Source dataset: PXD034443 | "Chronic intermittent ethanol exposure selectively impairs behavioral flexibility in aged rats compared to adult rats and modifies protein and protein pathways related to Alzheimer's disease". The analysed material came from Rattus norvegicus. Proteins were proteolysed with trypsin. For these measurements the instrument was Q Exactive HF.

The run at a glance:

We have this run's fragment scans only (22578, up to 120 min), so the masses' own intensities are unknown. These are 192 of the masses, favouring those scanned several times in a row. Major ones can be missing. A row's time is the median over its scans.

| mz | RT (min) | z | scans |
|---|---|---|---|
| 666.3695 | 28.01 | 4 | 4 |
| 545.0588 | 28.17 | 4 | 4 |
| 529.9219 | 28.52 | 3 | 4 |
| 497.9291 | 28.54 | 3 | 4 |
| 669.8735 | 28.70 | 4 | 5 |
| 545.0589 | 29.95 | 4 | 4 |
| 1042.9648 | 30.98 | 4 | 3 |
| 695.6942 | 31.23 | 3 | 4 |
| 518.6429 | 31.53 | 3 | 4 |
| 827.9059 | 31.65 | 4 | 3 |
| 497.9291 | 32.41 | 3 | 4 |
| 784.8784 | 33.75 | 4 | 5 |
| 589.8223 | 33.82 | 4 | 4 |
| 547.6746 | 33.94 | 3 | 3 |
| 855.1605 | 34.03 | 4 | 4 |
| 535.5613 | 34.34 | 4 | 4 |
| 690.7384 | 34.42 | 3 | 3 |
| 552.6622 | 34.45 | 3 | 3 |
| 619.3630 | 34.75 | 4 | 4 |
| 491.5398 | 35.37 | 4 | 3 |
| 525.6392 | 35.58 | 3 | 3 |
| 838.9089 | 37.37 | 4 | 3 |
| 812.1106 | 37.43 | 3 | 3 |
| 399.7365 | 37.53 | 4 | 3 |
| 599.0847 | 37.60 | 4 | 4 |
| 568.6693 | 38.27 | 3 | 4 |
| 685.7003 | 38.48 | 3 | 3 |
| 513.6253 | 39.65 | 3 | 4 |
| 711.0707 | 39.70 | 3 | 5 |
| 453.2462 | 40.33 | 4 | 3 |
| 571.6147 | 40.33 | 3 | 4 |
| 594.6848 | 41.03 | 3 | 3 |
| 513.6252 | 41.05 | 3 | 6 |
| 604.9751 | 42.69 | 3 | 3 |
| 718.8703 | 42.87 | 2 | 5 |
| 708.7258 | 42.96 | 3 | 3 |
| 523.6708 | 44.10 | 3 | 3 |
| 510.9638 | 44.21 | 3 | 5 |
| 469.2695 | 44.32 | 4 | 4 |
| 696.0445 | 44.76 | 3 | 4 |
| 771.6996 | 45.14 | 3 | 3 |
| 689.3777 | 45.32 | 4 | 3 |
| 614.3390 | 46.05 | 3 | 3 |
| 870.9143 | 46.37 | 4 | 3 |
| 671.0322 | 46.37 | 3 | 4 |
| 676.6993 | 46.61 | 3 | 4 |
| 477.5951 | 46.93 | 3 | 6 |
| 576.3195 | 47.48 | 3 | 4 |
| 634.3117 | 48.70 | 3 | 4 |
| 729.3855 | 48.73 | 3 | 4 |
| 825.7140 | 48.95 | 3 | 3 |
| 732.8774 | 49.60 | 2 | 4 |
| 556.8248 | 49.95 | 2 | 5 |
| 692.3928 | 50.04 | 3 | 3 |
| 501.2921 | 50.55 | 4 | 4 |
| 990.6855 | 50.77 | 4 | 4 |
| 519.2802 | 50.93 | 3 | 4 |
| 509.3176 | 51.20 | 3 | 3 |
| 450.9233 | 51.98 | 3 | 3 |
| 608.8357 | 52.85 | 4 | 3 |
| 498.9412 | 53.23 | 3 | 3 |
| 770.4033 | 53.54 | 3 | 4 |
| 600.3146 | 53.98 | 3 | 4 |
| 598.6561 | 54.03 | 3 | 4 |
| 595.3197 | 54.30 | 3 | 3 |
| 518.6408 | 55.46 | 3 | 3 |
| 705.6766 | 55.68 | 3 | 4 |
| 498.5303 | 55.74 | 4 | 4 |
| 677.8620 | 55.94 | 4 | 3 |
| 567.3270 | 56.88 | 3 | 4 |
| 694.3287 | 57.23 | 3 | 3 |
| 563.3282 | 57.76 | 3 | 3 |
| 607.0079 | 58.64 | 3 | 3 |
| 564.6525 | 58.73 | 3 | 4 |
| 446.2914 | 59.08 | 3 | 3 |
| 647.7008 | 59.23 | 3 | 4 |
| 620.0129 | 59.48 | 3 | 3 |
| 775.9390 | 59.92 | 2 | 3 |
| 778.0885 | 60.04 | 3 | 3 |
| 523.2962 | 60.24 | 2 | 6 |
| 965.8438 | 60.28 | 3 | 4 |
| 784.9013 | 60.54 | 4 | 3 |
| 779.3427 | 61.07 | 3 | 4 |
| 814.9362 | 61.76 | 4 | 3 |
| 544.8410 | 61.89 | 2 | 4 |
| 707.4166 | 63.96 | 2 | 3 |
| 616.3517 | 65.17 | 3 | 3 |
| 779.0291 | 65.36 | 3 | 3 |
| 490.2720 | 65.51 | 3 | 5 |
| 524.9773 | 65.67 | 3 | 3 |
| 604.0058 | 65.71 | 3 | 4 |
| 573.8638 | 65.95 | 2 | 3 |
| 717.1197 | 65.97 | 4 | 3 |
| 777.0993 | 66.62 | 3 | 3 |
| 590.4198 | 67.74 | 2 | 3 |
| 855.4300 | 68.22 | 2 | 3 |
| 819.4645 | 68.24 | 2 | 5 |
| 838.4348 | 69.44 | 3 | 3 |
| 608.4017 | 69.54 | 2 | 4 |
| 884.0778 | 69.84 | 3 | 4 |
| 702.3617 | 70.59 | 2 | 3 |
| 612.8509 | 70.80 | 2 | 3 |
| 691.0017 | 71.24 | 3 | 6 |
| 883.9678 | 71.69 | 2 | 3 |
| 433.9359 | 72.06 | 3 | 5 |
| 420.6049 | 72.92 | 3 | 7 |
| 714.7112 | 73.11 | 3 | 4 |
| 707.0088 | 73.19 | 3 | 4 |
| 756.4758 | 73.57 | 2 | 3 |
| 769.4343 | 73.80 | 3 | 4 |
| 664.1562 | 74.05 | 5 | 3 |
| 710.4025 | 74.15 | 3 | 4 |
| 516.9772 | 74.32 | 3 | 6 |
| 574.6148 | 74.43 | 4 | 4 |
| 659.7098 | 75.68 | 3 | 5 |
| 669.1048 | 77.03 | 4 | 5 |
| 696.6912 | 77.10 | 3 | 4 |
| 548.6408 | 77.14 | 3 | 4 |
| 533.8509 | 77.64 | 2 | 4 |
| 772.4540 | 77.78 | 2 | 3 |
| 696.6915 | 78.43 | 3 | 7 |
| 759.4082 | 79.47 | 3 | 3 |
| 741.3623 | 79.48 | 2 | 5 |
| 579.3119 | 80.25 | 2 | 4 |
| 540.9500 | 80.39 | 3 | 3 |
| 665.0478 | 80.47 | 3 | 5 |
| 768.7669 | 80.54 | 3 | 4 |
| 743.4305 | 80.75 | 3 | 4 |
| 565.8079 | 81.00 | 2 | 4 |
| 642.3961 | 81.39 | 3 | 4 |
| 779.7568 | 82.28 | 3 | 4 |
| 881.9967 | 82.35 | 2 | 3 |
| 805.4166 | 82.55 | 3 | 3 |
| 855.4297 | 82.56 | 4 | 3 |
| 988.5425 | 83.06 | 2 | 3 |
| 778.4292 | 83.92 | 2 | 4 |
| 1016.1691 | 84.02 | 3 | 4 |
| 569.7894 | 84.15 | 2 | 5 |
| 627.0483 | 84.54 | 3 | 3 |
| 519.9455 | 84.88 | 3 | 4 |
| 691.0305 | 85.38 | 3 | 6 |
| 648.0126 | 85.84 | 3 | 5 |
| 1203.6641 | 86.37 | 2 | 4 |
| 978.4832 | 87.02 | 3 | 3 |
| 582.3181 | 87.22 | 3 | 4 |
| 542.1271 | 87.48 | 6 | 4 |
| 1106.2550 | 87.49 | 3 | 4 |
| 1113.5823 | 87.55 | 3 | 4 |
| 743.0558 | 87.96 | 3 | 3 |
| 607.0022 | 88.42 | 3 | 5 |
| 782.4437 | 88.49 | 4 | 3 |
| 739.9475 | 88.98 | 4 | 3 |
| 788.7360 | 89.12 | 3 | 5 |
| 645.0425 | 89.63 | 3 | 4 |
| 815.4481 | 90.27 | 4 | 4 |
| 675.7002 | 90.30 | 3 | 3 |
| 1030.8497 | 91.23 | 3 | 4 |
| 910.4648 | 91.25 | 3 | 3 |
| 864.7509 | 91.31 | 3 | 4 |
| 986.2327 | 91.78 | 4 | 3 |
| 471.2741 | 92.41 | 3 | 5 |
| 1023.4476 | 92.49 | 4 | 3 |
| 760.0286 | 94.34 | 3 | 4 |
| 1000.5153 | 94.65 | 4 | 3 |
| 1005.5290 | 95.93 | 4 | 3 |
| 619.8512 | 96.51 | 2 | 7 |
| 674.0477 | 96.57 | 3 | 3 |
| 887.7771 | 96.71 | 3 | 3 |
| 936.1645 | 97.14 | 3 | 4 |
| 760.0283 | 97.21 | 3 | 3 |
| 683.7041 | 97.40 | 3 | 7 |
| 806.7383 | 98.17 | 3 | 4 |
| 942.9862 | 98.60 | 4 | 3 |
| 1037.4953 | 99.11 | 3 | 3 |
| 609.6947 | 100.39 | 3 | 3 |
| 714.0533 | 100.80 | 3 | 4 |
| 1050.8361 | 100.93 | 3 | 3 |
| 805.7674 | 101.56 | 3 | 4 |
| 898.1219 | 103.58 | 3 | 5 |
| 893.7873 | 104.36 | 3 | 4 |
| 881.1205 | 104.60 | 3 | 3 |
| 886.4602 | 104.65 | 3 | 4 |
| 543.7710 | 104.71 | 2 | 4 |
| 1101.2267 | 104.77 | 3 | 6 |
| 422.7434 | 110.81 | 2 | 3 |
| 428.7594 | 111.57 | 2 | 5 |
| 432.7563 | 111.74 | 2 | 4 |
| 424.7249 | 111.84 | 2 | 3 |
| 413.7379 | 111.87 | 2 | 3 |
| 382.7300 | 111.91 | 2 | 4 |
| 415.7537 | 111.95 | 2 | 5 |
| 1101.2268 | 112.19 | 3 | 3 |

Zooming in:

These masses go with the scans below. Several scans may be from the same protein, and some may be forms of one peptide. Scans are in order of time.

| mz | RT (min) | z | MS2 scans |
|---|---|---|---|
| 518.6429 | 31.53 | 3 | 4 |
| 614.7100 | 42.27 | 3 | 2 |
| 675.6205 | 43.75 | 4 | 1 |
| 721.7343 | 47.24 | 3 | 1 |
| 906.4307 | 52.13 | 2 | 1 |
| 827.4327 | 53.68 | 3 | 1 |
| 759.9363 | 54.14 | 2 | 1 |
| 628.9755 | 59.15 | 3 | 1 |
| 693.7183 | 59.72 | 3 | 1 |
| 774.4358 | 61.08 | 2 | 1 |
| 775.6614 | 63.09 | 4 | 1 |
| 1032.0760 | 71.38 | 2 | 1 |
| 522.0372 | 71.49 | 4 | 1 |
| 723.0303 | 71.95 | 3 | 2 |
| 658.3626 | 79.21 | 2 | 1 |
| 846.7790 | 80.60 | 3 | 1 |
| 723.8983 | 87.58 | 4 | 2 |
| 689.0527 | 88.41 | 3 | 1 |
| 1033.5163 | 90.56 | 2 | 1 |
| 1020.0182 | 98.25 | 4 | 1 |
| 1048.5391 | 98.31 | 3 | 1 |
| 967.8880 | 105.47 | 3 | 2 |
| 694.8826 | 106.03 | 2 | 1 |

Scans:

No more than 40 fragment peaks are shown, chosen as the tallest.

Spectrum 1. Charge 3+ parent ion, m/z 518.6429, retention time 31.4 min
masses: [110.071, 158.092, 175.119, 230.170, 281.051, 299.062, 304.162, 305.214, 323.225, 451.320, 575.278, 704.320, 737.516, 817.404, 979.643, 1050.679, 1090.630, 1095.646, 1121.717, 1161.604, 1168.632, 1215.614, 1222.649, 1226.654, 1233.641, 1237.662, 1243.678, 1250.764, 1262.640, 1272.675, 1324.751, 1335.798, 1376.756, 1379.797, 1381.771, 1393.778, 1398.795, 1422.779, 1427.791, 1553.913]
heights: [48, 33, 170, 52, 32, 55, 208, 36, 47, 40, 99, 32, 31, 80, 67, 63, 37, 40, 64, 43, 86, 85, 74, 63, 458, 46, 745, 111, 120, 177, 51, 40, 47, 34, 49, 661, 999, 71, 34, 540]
Match: (tmtpro)-K(tmtpro)LEAAEER
How sure: almost certain, 99%
Fragment assignments:
  158.092 y1-NH3
  175.119 y1
  304.162 y2
  305.214 tag ion
  575.278 y5
  704.320 y6
  737.516 b1
  817.404 y7
  979.643 b3
  1050.679 b4
  1121.717 b5
  1250.764 b6
  1379.797 b7
  1553.913 precursor

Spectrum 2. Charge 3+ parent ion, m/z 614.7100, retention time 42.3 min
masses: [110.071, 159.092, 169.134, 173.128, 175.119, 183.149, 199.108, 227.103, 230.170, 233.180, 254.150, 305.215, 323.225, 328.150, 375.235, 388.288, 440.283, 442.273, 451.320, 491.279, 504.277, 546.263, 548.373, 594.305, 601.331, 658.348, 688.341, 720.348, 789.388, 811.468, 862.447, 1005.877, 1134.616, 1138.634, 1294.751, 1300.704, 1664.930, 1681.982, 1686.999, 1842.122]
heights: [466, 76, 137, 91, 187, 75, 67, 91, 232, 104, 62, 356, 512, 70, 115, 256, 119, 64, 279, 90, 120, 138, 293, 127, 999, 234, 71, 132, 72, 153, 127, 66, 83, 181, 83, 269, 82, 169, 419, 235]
Match: (tmtpro)-ADELEK(tmtpro)PK(tmtpro)
How sure: highly likely, 90%
Fragment assignments:
  305.215 tag ion
  451.320 y1
  491.279 b2
  548.373 y2
  862.447 b5
  1294.751 b6
  1842.122 precursor

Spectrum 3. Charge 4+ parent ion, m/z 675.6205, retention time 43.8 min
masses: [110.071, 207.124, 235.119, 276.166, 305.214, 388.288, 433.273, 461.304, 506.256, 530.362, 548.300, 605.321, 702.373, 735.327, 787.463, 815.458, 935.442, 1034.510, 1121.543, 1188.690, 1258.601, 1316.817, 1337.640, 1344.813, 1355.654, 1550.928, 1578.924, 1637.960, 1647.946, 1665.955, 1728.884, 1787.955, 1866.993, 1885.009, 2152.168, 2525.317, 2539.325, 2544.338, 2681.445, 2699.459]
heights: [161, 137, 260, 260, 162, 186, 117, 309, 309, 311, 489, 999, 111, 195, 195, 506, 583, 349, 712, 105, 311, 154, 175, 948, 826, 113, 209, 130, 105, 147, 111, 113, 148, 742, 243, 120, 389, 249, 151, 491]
Match: (tmtpro)-QDGPLPK(tmtpro)PHSVSLNDTETR
How sure: almost certain, 99%
Fragment assignments:
  110.071 H immonium
  207.124 int(PH-CO)
  235.119 int(PH)
  276.166 y2
  305.214 tag ion
  433.273 b1
  506.256 y4
  530.362 int(PK(tmtpro))
  548.300 b2
  605.321 b3
  702.373 b4
  735.327 y6
  787.463 a5
  815.458 b5
  935.442 y8
  1034.510 y9
  1121.543 y10
  1258.601 y11
  1316.817 a7
  1337.640 y12-H2O
  1344.813 b7
  1355.654 y12
  1550.928 a9
  1578.924 b9
  1637.960 a10
  1647.946 b10-H2O
  1665.955 b10
  1787.955 y13
  1866.993 y14-H2O
  1885.009 y14
  2152.168 y17
  2699.459 precursor

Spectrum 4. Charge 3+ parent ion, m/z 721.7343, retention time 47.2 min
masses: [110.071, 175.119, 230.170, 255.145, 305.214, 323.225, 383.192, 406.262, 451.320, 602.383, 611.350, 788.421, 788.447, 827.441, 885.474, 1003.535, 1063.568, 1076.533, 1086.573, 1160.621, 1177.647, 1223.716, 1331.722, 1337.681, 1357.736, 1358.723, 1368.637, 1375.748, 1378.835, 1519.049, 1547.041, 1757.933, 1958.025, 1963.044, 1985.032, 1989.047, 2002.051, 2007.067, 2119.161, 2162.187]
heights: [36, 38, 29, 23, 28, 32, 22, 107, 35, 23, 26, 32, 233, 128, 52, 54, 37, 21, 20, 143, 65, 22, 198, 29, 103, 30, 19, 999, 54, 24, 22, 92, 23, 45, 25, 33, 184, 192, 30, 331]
Match: (tmtpro)-TPVADPTPPRPPPYTPR
How sure: highly likely, 90%
Fragment assignments:
  175.119 y1
  255.145 y2-NH3
  305.214 tag ion
  383.192 int(PVAD)
  406.262 b1
  602.383 b3
  788.447 b5
  827.441 y7
  1063.568 y9-NH3
  1160.621 y10-NH3
  1177.647 y10
  1357.736 y12-H2O
  1358.723 y12-NH3
  1375.748 y12
  1757.933 y16

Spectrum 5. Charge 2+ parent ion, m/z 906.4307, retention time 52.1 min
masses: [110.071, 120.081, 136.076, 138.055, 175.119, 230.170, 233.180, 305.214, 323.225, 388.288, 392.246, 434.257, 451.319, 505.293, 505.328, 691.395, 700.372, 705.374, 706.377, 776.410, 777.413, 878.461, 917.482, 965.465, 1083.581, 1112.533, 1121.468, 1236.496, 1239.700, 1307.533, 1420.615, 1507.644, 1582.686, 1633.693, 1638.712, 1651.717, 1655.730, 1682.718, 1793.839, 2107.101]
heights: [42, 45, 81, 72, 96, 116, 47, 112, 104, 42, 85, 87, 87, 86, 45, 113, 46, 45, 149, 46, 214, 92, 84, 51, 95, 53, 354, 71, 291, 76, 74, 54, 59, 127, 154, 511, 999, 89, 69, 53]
Match: (tmtpro)-SLADC(cam)NFSYTSSR
How sure: almost certain, 99%
Fragment assignments:
  120.081 F immonium
  136.076 Y immonium
  175.119 y1
  305.214 tag ion
  392.246 b1
  505.328 b2
  691.395 b4
  965.465 b6
  1112.533 b7
  1121.468 y9
  1236.496 y10
  1307.533 y11
  1420.615 y12

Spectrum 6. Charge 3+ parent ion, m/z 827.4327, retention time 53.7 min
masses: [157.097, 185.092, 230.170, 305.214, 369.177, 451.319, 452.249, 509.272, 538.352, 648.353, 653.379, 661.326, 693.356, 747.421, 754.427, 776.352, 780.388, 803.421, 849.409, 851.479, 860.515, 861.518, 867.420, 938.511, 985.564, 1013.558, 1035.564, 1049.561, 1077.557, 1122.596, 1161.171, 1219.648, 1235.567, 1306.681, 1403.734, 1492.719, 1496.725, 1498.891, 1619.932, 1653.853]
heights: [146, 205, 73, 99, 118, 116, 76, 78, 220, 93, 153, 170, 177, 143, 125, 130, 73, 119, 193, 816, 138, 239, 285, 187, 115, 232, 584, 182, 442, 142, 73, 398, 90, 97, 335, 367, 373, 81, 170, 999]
Match: (tmtpro)-M(ox)GPSSSPIPSPSPSPTDSK(tmtpro)
How sure: almost certain, 99%
Fragment assignments:
  157.097 int(PS-CO)
  185.092 int(PS)
  305.214 tag ion
  369.177 int(PSPS)
  451.319 y1
  452.249 b1
  509.272 b2
  538.352 y2
  653.379 y3
  693.356 b4
  754.427 y4
  780.388 b5
  803.421 b6-CH4SO
  849.409 b6-H2O
  851.479 y5
  867.420 b6
  938.511 y6
  1013.558 b8-CH4SO
  1035.564 y7
  1049.561 a8
  1077.557 b8
  1122.596 y8
  1219.648 y9
  1306.681 y10
  1403.734 y11

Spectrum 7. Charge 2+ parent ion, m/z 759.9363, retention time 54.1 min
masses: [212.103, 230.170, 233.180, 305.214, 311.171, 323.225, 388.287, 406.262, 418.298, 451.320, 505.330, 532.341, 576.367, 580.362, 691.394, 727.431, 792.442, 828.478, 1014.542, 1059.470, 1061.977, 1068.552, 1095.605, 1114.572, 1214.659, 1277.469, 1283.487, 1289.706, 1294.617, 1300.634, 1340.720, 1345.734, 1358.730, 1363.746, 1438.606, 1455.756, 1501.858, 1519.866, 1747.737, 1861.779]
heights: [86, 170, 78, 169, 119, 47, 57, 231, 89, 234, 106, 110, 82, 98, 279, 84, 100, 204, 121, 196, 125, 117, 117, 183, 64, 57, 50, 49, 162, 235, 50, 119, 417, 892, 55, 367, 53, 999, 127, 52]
Match: (tmtpro)-TVADTFEK(tmtpro)
How sure: almost certain, 99%
Fragment assignments:
  305.214 tag ion
  406.262 b1
  451.320 y1
  505.330 b2
  576.367 b3
  580.362 y2
  691.394 b4
  727.431 y3
  792.442 b5
  828.478 y4
  1014.542 y6
  1068.552 b7
  1095.605 y7-H2O

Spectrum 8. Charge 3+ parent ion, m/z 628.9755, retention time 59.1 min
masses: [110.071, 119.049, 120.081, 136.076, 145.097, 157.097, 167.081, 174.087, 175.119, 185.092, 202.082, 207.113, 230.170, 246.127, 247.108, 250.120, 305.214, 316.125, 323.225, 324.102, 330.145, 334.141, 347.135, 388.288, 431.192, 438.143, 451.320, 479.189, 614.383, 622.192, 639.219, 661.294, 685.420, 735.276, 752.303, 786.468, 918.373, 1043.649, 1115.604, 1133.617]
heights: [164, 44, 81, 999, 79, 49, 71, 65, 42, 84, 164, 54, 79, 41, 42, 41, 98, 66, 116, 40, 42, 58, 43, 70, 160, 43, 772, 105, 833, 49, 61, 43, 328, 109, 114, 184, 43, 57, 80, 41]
Match: NSNYC(cam)LPSYTAYK(tmtpro)
How sure: almost certain, 99%
Fragment assignments:
  136.076 Y immonium
  157.097 int(PS-CO)
  167.081 int(PS-H2O)
  174.087 a2
  185.092 int(PS)
  202.082 b2
  305.214 tag ion
  316.125 b3
  324.102 int(YC(cam))
  438.143 int(NYC(cam))
  451.320 y1
  479.189 b4
  614.383 y2
  622.192 b5-NH3
  639.219 b5
  685.420 y3
  735.276 b6-NH3
  752.303 b6
  786.468 y4
  918.373 b8-H2O
  1115.604 y7-H2O
  1133.617 y7

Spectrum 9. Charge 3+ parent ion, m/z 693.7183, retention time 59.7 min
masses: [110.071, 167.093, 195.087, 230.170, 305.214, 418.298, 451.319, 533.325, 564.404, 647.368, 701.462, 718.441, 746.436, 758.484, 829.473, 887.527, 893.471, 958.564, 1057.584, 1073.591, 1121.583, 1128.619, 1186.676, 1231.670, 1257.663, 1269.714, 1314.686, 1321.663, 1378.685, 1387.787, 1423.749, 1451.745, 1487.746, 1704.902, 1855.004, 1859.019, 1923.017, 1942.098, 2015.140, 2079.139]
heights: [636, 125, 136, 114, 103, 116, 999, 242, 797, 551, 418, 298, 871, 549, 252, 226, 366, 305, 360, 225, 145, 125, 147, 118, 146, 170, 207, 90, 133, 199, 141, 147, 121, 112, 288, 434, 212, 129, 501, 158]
Match: (tmtpro)-LDNVM(ox)LDAEGHIK(tmtpro)
How sure: almost certain, 99%
Fragment assignments:
  110.071 H immonium
  167.093 int(GH-CO)
  195.087 int(GH)
  305.214 tag ion
  418.298 b1
  451.319 y1
  533.325 b2
  564.404 y2
  647.368 b3
  701.462 y3
  718.441 a4
  746.436 b4
  758.484 y4
  829.473 b5-CH4SO
  887.527 y5
  893.471 b5
  958.564 y6
  1057.584 b7-CH4SO
  1073.591 y7
  1121.583 b7
  1128.619 b8-CH4SO
  1186.676 y8
  1257.663 b9-CH4SO
  1269.714 y9-CH4SO
  1314.686 b10-CH4SO
  1321.663 b9
  1378.685 b10
  1451.745 b11-CH4SO
  2079.139 precursor

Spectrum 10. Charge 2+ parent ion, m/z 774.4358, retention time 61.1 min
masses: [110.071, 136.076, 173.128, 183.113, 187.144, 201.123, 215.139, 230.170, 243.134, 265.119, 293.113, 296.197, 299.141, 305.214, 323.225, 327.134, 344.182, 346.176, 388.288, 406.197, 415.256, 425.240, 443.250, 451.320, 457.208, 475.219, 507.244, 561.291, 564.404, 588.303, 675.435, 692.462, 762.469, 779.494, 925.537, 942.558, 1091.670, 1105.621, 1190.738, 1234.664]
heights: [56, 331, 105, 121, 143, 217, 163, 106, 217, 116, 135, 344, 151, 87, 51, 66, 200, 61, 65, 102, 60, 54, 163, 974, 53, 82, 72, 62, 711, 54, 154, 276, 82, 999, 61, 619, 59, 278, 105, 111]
Match: VTIEYYSQLK(tmtpro)
How sure: almost certain, 99%
Fragment assignments:
  136.076 Y immonium
  173.128 a2
  183.113 b2-H2O
  187.144 int(TI-CO)
  201.123 b2
  215.139 int(TI)
  243.134 int(IE)
  265.119 int(EY-CO)
  293.113 int(EY)
  296.197 b3-H2O
  299.141 int(YY-CO)
  305.214 tag ion
  327.134 int(YY)
  344.182 int(TIE)
  406.197 int(IEY)
  415.256 a4
  425.240 b4-H2O
  443.250 b4
  451.320 y1
  507.244 int(TIEY)
  564.404 y2
  588.303 b5-H2O
  675.435 y3-NH3
  692.462 y3
  762.469 y4-NH3
  779.494 y4
  925.537 y5-NH3
  942.558 y5
  1105.621 y6
  1234.664 y7

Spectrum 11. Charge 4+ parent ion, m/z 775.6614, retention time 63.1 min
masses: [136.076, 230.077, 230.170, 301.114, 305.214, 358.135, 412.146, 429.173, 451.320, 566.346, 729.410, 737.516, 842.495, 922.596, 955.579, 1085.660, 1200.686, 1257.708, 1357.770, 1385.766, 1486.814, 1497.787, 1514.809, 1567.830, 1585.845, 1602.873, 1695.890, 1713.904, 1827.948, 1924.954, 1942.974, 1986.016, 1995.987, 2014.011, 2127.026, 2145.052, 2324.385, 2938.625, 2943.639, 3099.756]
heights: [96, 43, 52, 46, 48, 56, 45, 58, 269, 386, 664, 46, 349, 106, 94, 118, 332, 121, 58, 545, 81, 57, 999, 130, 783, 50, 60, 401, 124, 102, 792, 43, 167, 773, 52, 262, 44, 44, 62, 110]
Match: (tmtpro)-K(tmtpro)GQYDGQEAQNDAMILYDK(tmtpro)
How sure: almost certain, 99%
Fragment assignments:
  136.076 Y immonium
  230.077 int(ND)
  301.114 int(DGQ)
  305.214 tag ion
  358.135 int(QND)
  429.173 int(AQND)
  451.320 y1
  566.346 y2
  729.410 y3
  737.516 b1
  842.495 y4
  922.596 b3
  955.579 y5
  1085.660 b4
  1200.686 b5
  1257.708 b6
  1357.770 a7
  1385.766 b7
  1486.814 a8
  1497.787 b8-NH3
  1514.809 b8
  1567.830 b9-H2O
  1585.845 b9
  1695.890 b10-H2O
  1713.904 b10
  1827.948 b11
  1924.954 b12-H2O
  1942.974 b12
  1986.016 a13
  1995.987 b13-H2O
  2014.011 b13
  2127.026 b14-H2O
  2145.052 b14

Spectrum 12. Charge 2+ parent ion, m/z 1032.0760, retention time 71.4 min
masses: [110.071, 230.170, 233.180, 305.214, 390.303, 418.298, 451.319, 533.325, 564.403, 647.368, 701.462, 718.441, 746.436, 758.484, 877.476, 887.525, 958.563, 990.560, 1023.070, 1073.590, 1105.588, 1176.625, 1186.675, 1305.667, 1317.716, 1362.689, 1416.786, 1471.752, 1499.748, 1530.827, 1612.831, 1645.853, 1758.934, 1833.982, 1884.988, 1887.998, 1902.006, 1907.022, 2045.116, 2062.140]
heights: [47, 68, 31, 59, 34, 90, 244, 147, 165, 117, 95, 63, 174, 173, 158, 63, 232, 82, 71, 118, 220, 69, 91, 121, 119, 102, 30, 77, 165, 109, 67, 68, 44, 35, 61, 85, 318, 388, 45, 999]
Relative to scan 9, this peptide measures about 16.00 Da lighter. Shared peaks include that scan's y1, y2, y3, y4, y5, y6, y7 and y8. Shifted by that mass: that scan's b5 to 877.476, b7 to 1105.588, b9 to 1305.667, b10 to 1362.689.
Match: (tmtpro)-LDNVMLDAEGHIK(tmtpro)
How sure: almost certain, 99%
Fragment assignments:
  110.071 H immonium
  305.214 tag ion
  390.303 a1
  418.298 b1
  451.319 y1
  533.325 b2
  564.403 y2
  647.368 b3
  701.462 y3
  718.441 a4
  746.436 b4
  758.484 y4
  877.476 b5
  887.525 y5
  958.563 y6
  990.560 b6
  1023.070 precursor-H2O++
  1073.590 y7
  1105.588 b7
  1176.625 b8
  1186.675 y8
  1305.667 b9
  1317.716 y9
  1362.689 b10
  1416.786 y10
  1471.752 a11
  1499.748 b11
  1530.827 y11
  1612.831 b12
  1645.853 y12

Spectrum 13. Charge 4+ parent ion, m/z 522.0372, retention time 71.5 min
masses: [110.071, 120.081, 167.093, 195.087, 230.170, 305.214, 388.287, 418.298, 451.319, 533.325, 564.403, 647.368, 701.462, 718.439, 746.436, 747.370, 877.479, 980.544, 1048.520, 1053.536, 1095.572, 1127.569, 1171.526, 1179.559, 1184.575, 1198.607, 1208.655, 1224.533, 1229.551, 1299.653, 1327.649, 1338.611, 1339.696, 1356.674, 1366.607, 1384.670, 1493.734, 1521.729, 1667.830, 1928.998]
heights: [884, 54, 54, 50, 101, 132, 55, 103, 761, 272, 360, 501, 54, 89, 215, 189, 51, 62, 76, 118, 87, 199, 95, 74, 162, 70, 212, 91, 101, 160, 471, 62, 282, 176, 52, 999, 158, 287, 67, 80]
Relative to scan 12, the neutral mass is about 21.98 Da heavier. The peaks in common include scan 12's b1, b2, b3, b4, b5, y1, y2 and y3. Moved by the same mass: that scan's b7 to 1127.569, b8 to 1198.607, b9 to 1327.649, b10 to 1384.670, b11 to 1521.729.
Match: (tmtpro)-LDNVMLDAEGHIK(tmtpro) plus a sodium ion in place of a proton (+21.982 Da), site not determined
How sure: highly likely, 90%
Fragment assignments:
  110.071 H immonium
  167.093 int(GH-CO)
  195.087 int(GH)
  305.214 tag ion
  418.298 b1
  451.319 y1
  533.325 b2
  564.403 y2
  647.368 b3
  701.462 y3
  718.439 a4
  746.436 b4
  877.479 b5
  1095.572 y7
  1127.569 b7
  1198.607 b8
  1208.655 y8
  1299.653 a9
  1327.649 b9
  1339.696 y9
  1356.674 a10
  1384.670 b10
  1493.734 a11
  1521.729 b11
  1667.830 y12

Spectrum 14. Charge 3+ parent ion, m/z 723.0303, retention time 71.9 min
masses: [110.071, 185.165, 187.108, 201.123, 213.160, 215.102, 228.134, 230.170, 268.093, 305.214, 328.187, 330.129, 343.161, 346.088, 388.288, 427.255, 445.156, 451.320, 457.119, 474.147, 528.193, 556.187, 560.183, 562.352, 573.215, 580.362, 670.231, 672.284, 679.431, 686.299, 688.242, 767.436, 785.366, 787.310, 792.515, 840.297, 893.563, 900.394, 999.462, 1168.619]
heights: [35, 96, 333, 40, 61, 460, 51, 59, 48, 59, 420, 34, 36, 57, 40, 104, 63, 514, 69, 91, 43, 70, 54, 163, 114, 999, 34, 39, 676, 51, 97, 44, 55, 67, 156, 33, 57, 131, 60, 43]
Match: DVIVQDDDVDC(cam)TLVEK(tmtpro)
How sure: almost certain, 99%
Fragment assignments:
  185.165 int(VI-CO)
  187.108 a2
  213.160 int(VI)
  215.102 b2
  228.134 int(VQ)
  305.214 tag ion
  328.187 b3
  330.129 int(DDV)
  343.161 int(VQD)
  346.088 int(DDD)
  427.255 b4
  445.156 int(DDDV)
  451.320 y1
  474.147 int(QDDD)
  562.352 y2-H2O
  580.362 y2
  679.431 y3
  785.366 b7
  792.515 y4
  893.563 y5
  900.394 b8
  999.462 b9
  1168.619 y7

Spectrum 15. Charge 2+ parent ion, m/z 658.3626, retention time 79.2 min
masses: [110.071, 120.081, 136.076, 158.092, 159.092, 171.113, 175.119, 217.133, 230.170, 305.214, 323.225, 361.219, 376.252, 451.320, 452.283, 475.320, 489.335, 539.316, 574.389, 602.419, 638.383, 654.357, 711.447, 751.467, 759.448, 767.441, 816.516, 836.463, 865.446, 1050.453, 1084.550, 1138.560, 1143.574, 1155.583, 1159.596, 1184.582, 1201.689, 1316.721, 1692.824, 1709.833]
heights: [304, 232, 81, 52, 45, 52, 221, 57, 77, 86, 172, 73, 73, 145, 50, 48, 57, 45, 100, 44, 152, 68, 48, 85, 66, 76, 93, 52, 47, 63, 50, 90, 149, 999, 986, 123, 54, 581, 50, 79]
Match: (tmtpro)-FSVLMQMR
How sure: highly likely, 90%
Fragment assignments:
  120.081 F immonium
  158.092 y1-NH3
  175.119 y1
  305.214 tag ion
  452.283 b1
  539.316 b2
  638.383 b3
  751.467 b4

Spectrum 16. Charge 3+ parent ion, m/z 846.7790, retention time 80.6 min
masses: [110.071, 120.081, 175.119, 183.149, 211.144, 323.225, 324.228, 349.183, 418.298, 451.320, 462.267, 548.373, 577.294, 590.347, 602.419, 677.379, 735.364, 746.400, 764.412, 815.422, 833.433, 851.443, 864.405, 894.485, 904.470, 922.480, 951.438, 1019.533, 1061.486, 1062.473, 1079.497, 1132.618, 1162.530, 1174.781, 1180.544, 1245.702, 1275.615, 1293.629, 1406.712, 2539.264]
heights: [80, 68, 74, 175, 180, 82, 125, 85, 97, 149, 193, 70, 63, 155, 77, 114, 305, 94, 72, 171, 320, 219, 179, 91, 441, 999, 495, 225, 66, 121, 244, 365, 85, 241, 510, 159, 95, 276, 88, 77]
Match: (tmtpro)-LGDSSSAPLLLTQSEGTDLSSR
How sure: almost certain, 99%
Fragment assignments:
  175.119 y1
  183.149 int(PL-CO)
  211.144 int(PL)
  324.228 int(PLL)
  349.183 y3
  418.298 b1
  462.267 y4
  577.294 y5
  590.347 b3
  677.379 b4
  735.364 y7
  746.400 b5-H2O
  764.412 b5
  833.433 b6-H2O
  851.443 b6
  864.405 y8
  894.485 a7
  904.470 b7-H2O
  922.480 b7
  951.438 y9
  1019.533 b8
  1061.486 y10-H2O
  1062.473 y10-NH3
  1079.497 y10
  1132.618 b9
  1162.530 y11-H2O
  1180.544 y11
  1245.702 b10
  1275.615 y12-H2O
  1293.629 y12
  1406.712 y13

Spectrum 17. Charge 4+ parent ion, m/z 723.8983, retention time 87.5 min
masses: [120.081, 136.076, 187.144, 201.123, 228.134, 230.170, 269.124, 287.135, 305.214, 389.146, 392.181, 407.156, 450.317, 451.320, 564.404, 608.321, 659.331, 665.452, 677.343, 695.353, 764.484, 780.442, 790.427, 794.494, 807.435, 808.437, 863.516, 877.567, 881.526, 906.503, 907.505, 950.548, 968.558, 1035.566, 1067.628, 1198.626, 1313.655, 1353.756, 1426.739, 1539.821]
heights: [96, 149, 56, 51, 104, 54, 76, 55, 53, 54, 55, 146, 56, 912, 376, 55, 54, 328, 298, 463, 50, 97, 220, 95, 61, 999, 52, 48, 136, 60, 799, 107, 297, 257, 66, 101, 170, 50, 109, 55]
Match: (tmtpro)-ESSSLVQYDLIGQTVSSETIK(tmtpro)
How sure: almost certain, 99%
Fragment assignments:
  136.076 Y immonium
  201.123 int(SL)
  228.134 int(VQ)
  269.124 int(GQT-H2O)
  287.135 int(GQT)
  305.214 tag ion
  392.181 int(YDL)
  407.156 int(QYD)
  451.320 y1
  564.404 y2
  608.321 b3
  665.452 y3
  677.343 b4-H2O
  695.353 b4
  780.442 a5
  790.427 b5-H2O
  794.494 y4
  808.437 b5
  863.516 y5-H2O
  881.526 y5
  907.505 b6
  950.548 y6-H2O
  968.558 y6
  1035.566 b7
  1067.628 y7
  1198.626 b8
  1313.655 b9
  1353.756 y10
  1426.739 b10
  1539.821 b11

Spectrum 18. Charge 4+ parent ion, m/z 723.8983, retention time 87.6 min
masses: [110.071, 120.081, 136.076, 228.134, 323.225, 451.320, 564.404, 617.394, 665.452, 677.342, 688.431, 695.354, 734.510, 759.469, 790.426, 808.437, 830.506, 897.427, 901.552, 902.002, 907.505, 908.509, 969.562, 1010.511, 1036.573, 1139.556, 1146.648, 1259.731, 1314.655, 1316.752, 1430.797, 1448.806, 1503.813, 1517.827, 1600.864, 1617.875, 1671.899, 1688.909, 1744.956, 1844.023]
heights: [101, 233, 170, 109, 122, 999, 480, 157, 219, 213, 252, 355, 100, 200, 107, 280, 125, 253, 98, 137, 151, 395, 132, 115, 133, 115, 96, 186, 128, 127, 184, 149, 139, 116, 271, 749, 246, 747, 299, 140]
The same precursor as scan 17 and at about the same time. Shared peaks include that scan's b4, b5, b6, y1, y2 and y3.
Match: (tmtpro)-ESSSLVQYDLIGQTVSSETIK(tmtpro)
How sure: highly likely, 90%
Fragment assignments:
  136.076 Y immonium
  451.320 y1
  564.404 y2
  665.452 y3
  677.342 b4-H2O
  695.354 b4
  790.426 b5-H2O
  808.437 b5
  907.505 b6
Probable second peptide in the scan: (tmtpro)-ENAYDLEANLAVLK(tmtpro), 3+, precursor 724.41. Ions: y4 734.510, b5 897.427, b6 1010.511, b7 1139.556

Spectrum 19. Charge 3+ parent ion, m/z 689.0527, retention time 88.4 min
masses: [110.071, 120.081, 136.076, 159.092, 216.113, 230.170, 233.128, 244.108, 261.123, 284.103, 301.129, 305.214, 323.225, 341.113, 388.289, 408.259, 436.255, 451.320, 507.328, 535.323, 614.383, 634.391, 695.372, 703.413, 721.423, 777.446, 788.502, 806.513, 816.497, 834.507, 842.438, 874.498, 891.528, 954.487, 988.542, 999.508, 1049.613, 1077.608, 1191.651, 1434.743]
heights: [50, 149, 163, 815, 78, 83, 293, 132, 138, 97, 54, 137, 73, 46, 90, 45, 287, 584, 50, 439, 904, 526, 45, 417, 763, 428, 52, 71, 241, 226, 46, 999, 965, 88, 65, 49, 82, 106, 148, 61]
Match: (tmtpro)-MVVSIGWNPYYK(tmtpro)
How sure: almost certain, 99%
Fragment assignments:
  136.076 Y immonium
  159.092 W immonium
  216.113 int(GW-CO)
  233.128 int(PY-CO)
  244.108 int(GW)
  261.123 int(PY)
  301.129 int(WN)
  305.214 tag ion
  408.259 a1
  436.255 b1
  451.320 y1
  507.328 a2
  535.323 b2
  614.383 y2
  634.391 b3
  703.413 b4-H2O
  721.423 b4
  777.446 y3
  806.513 a5
  816.497 b5-H2O
  834.507 b5
  874.498 y4
  891.528 b6
  988.542 y5
  1049.613 a7
  1077.608 b7
  1191.651 b8
  1434.743 b10-NH3

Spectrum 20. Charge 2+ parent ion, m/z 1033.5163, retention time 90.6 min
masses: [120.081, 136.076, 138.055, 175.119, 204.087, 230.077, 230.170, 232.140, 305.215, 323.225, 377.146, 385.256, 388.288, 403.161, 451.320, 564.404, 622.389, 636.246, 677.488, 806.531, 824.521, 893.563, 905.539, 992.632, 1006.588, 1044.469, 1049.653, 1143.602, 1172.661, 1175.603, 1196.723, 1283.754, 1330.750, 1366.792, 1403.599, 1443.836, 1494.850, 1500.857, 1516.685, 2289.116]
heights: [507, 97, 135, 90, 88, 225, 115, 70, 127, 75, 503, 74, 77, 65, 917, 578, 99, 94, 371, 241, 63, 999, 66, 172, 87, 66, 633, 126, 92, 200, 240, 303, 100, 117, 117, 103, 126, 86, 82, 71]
Match: NDFMGAM(ox)SFGVSELLK(tmtpro)
How sure: almost certain, 98%
Fragment assignments:
  120.081 F immonium
  230.077 b2
  305.215 tag ion
  377.146 b3
  451.320 y1
  564.404 y2
  636.246 b6
  677.488 y3
  806.531 y4
  893.563 y5
  992.632 y6
  1049.653 y7
  1196.723 y8
  1283.754 y9
  1366.792 y10-CH4SO
  1494.850 y12-CH4SO

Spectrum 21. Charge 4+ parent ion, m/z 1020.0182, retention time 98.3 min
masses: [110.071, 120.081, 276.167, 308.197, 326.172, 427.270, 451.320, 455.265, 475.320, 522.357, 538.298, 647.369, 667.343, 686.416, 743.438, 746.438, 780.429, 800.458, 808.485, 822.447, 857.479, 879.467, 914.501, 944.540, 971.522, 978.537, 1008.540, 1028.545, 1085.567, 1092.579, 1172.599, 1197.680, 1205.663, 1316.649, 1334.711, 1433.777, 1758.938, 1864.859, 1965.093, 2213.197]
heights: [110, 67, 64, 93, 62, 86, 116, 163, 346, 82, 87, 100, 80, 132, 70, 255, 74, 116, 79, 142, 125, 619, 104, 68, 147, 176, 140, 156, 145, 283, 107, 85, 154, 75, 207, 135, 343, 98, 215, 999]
Match: (tmtpro)-GLPNGGGGGGGSGSSSSSAEPPLFPDIVELNVGGQVYVTR
How sure: almost certain, 99%
Fragment assignments:
  120.081 F immonium
  276.167 y2
  308.197 int(PPL)
  326.172 int(PDI)
  455.265 int(PPLF)
  475.320 b2
  538.298 y4
  667.343 int(PPLFPD)
  686.416 b4
  743.438 b5
  800.458 b6
  822.447 y7
  857.479 b7
  879.467 y8
  914.501 b8
  971.522 b9
  978.537 y9
  1028.545 b10
  1085.567 b11
  1092.579 y10
  1172.599 b12
  1205.663 y11
  1316.649 b14
  1334.711 y12
  1433.777 y13
  1758.938 y16
  1864.859 b20
  2213.197 y20

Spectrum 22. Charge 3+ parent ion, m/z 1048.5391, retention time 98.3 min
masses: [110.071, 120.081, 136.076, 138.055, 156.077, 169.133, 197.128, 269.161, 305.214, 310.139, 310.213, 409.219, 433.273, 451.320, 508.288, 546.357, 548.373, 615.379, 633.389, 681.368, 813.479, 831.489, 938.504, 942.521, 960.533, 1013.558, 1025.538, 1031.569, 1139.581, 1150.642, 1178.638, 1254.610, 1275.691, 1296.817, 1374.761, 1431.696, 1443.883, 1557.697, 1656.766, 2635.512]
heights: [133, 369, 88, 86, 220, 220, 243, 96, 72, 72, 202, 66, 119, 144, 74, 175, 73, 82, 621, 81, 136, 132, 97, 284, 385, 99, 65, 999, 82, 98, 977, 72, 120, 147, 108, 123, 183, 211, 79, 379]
Match: (tmtpro)-QLSPTEAFPVLVGDMDNSGSLNAQVIH
How sure: almost certain, 99%
Fragment assignments:
  110.071 H immonium
  120.081 F immonium
  156.077 y1
  169.133 int(PV-CO)
  197.128 int(PV)
  269.161 y2
  305.214 tag ion
  310.213 int(PVL)
  433.273 b1
  546.357 b2
  615.379 b3-H2O
  633.389 b3
  681.368 y6
  813.479 b5-H2O
  831.489 b5
  938.504 y9
  942.521 b6-H2O
  960.533 b6
  1013.558 b7-H2O
  1025.538 y10
  1031.569 b7
  1139.581 y11
  1150.642 a8
  1178.638 b8
  1254.610 y12
  1275.691 b9
  1374.761 b10
  1557.697 y15
  1656.766 y16

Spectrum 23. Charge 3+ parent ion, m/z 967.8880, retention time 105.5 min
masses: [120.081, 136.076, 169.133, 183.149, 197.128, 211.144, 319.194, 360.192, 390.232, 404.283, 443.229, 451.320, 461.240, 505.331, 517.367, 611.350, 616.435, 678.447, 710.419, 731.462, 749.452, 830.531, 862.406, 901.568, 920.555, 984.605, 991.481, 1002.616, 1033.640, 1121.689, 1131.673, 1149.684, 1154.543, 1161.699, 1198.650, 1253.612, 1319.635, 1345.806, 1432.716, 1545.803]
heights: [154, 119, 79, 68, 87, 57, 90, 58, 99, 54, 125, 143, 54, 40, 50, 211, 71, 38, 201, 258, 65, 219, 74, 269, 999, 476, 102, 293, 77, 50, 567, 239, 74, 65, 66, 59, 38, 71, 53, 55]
Match: (tmtpro)-VLVDVATFPVYTMGAIPIVC(cam)K(tmtpro)
How sure: almost certain, 99%
Fragment assignments:
  120.081 F immonium
  136.076 Y immonium
  169.133 int(PV-CO)
  183.149 int(IP-CO)
  197.128 int(PV)
  211.144 int(IP)
  360.192 int(PVY)
  404.283 b1
  451.320 y1
  461.240 int(PVYT)
  517.367 b2
  611.350 y2
  616.435 b3
  710.419 y3
  731.462 b4
  830.531 b5
  901.568 b6
  920.555 y5
  984.605 b7-H2O
  1002.616 b7
  1033.640 y6
  1121.689 a8
  1131.673 b8-H2O
  1149.684 b8
  1161.699 y8
  1345.806 b10

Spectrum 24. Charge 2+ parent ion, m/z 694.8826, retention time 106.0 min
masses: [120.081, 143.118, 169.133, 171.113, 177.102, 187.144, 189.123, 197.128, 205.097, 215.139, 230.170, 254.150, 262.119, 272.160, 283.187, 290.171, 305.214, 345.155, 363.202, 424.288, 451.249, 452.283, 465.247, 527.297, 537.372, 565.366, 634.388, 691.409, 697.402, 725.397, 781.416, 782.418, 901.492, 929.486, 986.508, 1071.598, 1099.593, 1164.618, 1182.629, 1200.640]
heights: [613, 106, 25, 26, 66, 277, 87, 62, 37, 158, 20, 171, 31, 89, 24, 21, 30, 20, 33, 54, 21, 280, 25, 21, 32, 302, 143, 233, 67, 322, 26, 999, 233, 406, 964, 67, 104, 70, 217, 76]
Match: (tmtpro)-FLC(cam)GFGLTIG
How sure: almost certain, 99%
Fragment assignments:
  120.081 F immonium
  171.113 y2-H2O
  177.102 int(GF-CO)
  187.144 int(LT-CO)
  189.123 y2
  197.128 int(LT-H2O)
  205.097 int(GF)
  215.139 int(LT)
  262.119 int(GFG)
  272.160 y3-H2O
  290.171 y3
  305.214 tag ion
  424.288 a1
  452.283 b1
  537.372 a2
  565.366 b2
  697.402 a3
  725.397 b3
  782.418 b4
  901.492 a5
  929.486 b5
  986.508 b6
  1071.598 a7
  1099.593 b7
  1182.629 b8-H2O
  1200.640 b8

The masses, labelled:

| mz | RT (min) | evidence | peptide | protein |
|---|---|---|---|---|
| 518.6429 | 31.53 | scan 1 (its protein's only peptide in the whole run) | (tmtpro)-K(tmtpro)LEAAEER | Stmn1 (or a close relative) (rests on one peptide) |
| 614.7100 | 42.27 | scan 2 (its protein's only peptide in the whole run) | (tmtpro)-ADELEK(tmtpro)PK(tmtpro) | Cfdp1 (rests on one peptide) |
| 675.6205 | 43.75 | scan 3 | (tmtpro)-QDGPLPK(tmtpro)PHSVSLNDTETR | Vapa |
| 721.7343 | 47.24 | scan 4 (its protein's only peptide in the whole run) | (tmtpro)-TPVADPTPPRPPPYTPR | Dnajc30 (rests on one peptide) |
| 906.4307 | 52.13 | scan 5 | (tmtpro)-SLADC(cam)NFSYTSSR | Rictor |
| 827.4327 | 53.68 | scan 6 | (tmtpro)-M(ox)GPSSSPIPSPSPSPTDSK(tmtpro) | Prkcg |
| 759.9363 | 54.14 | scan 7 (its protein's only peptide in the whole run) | (tmtpro)-TVADTFEK(tmtpro) | Mief1 (rests on one peptide) |
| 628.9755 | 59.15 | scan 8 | NSNYC(cam)LPSYTAYK(tmtpro) | Usp15 |
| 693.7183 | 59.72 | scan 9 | (tmtpro)-LDNVM(ox)LDAEGHIK(tmtpro) | Prkcg |
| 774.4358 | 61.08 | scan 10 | VTIEYYSQLK(tmtpro) | Aldh9a1 |
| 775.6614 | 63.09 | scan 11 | (tmtpro)-K(tmtpro)GQYDGQEAQNDAMILYDK(tmtpro) | Akap10 |
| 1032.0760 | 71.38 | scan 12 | (tmtpro)-LDNVMLDAEGHIK(tmtpro) | Prkcg |
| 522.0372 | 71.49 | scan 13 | (tmtpro)-LDNVMLDAEGHIK(tmtpro) plus a sodium ion in place of a proton (+21.982 Da), site not determined | Prkcg |
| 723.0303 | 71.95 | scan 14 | DVIVQDDDVDC(cam)TLVEK(tmtpro) | Prkcg |
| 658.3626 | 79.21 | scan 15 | (tmtpro)-FSVLMQMR | Nudt16l1 |
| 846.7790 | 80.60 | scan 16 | (tmtpro)-LGDSSSAPLLLTQSEGTDLSSR | Akap10 |
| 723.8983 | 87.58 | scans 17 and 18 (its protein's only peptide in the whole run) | (tmtpro)-ESSSLVQYDLIGQTVSSETIK(tmtpro) | Gabra4 (rests on one peptide) |
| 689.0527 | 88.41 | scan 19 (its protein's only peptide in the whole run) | (tmtpro)-MVVSIGWNPYYK(tmtpro) | Rfk (rests on one peptide) |
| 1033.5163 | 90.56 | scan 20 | NDFMGAM(ox)SFGVSELLK(tmtpro) | Prkcg |
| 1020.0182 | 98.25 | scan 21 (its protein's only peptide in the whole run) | (tmtpro)-GLPNGGGGGGGSGSSSSSAEPPLFPDIVELNVGGQVYVTR | Kctd12 (rests on one peptide) |
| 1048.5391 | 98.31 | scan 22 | (tmtpro)-QLSPTEAFPVLVGDMDNSGSLNAQVIH | Tomm40 |
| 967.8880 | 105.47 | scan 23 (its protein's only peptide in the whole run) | (tmtpro)-VLVDVATFPVYTMGAIPIVC(cam)K(tmtpro) | Endod1 (rests on one peptide) |
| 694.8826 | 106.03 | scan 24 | (tmtpro)-FLC(cam)GFGLTIG | Tomm40 |

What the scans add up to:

- Scans 6, 9, 12, 13, 14 and 20: 4 peptides of Protein kinase C gamma type (Prkcg, P63319). These scans cover residues 253-268, 317-335, 385-400 and 483-495 of its 697 residues.
- Scans 11 and 16: 2 peptides of A-kinase anchor protein 10, mitochondrial (Akap10, A0A8I6ABZ8). These scans cover residues 209-230 and 425-443 of its 676 residues.
- Scans 22 and 24: 2 peptides of Mitochondrial import receptor subunit TOM40 homolog (Tomm40, Q75Q40). These scans cover residues 140-166 and 352-361 of its 361 residues.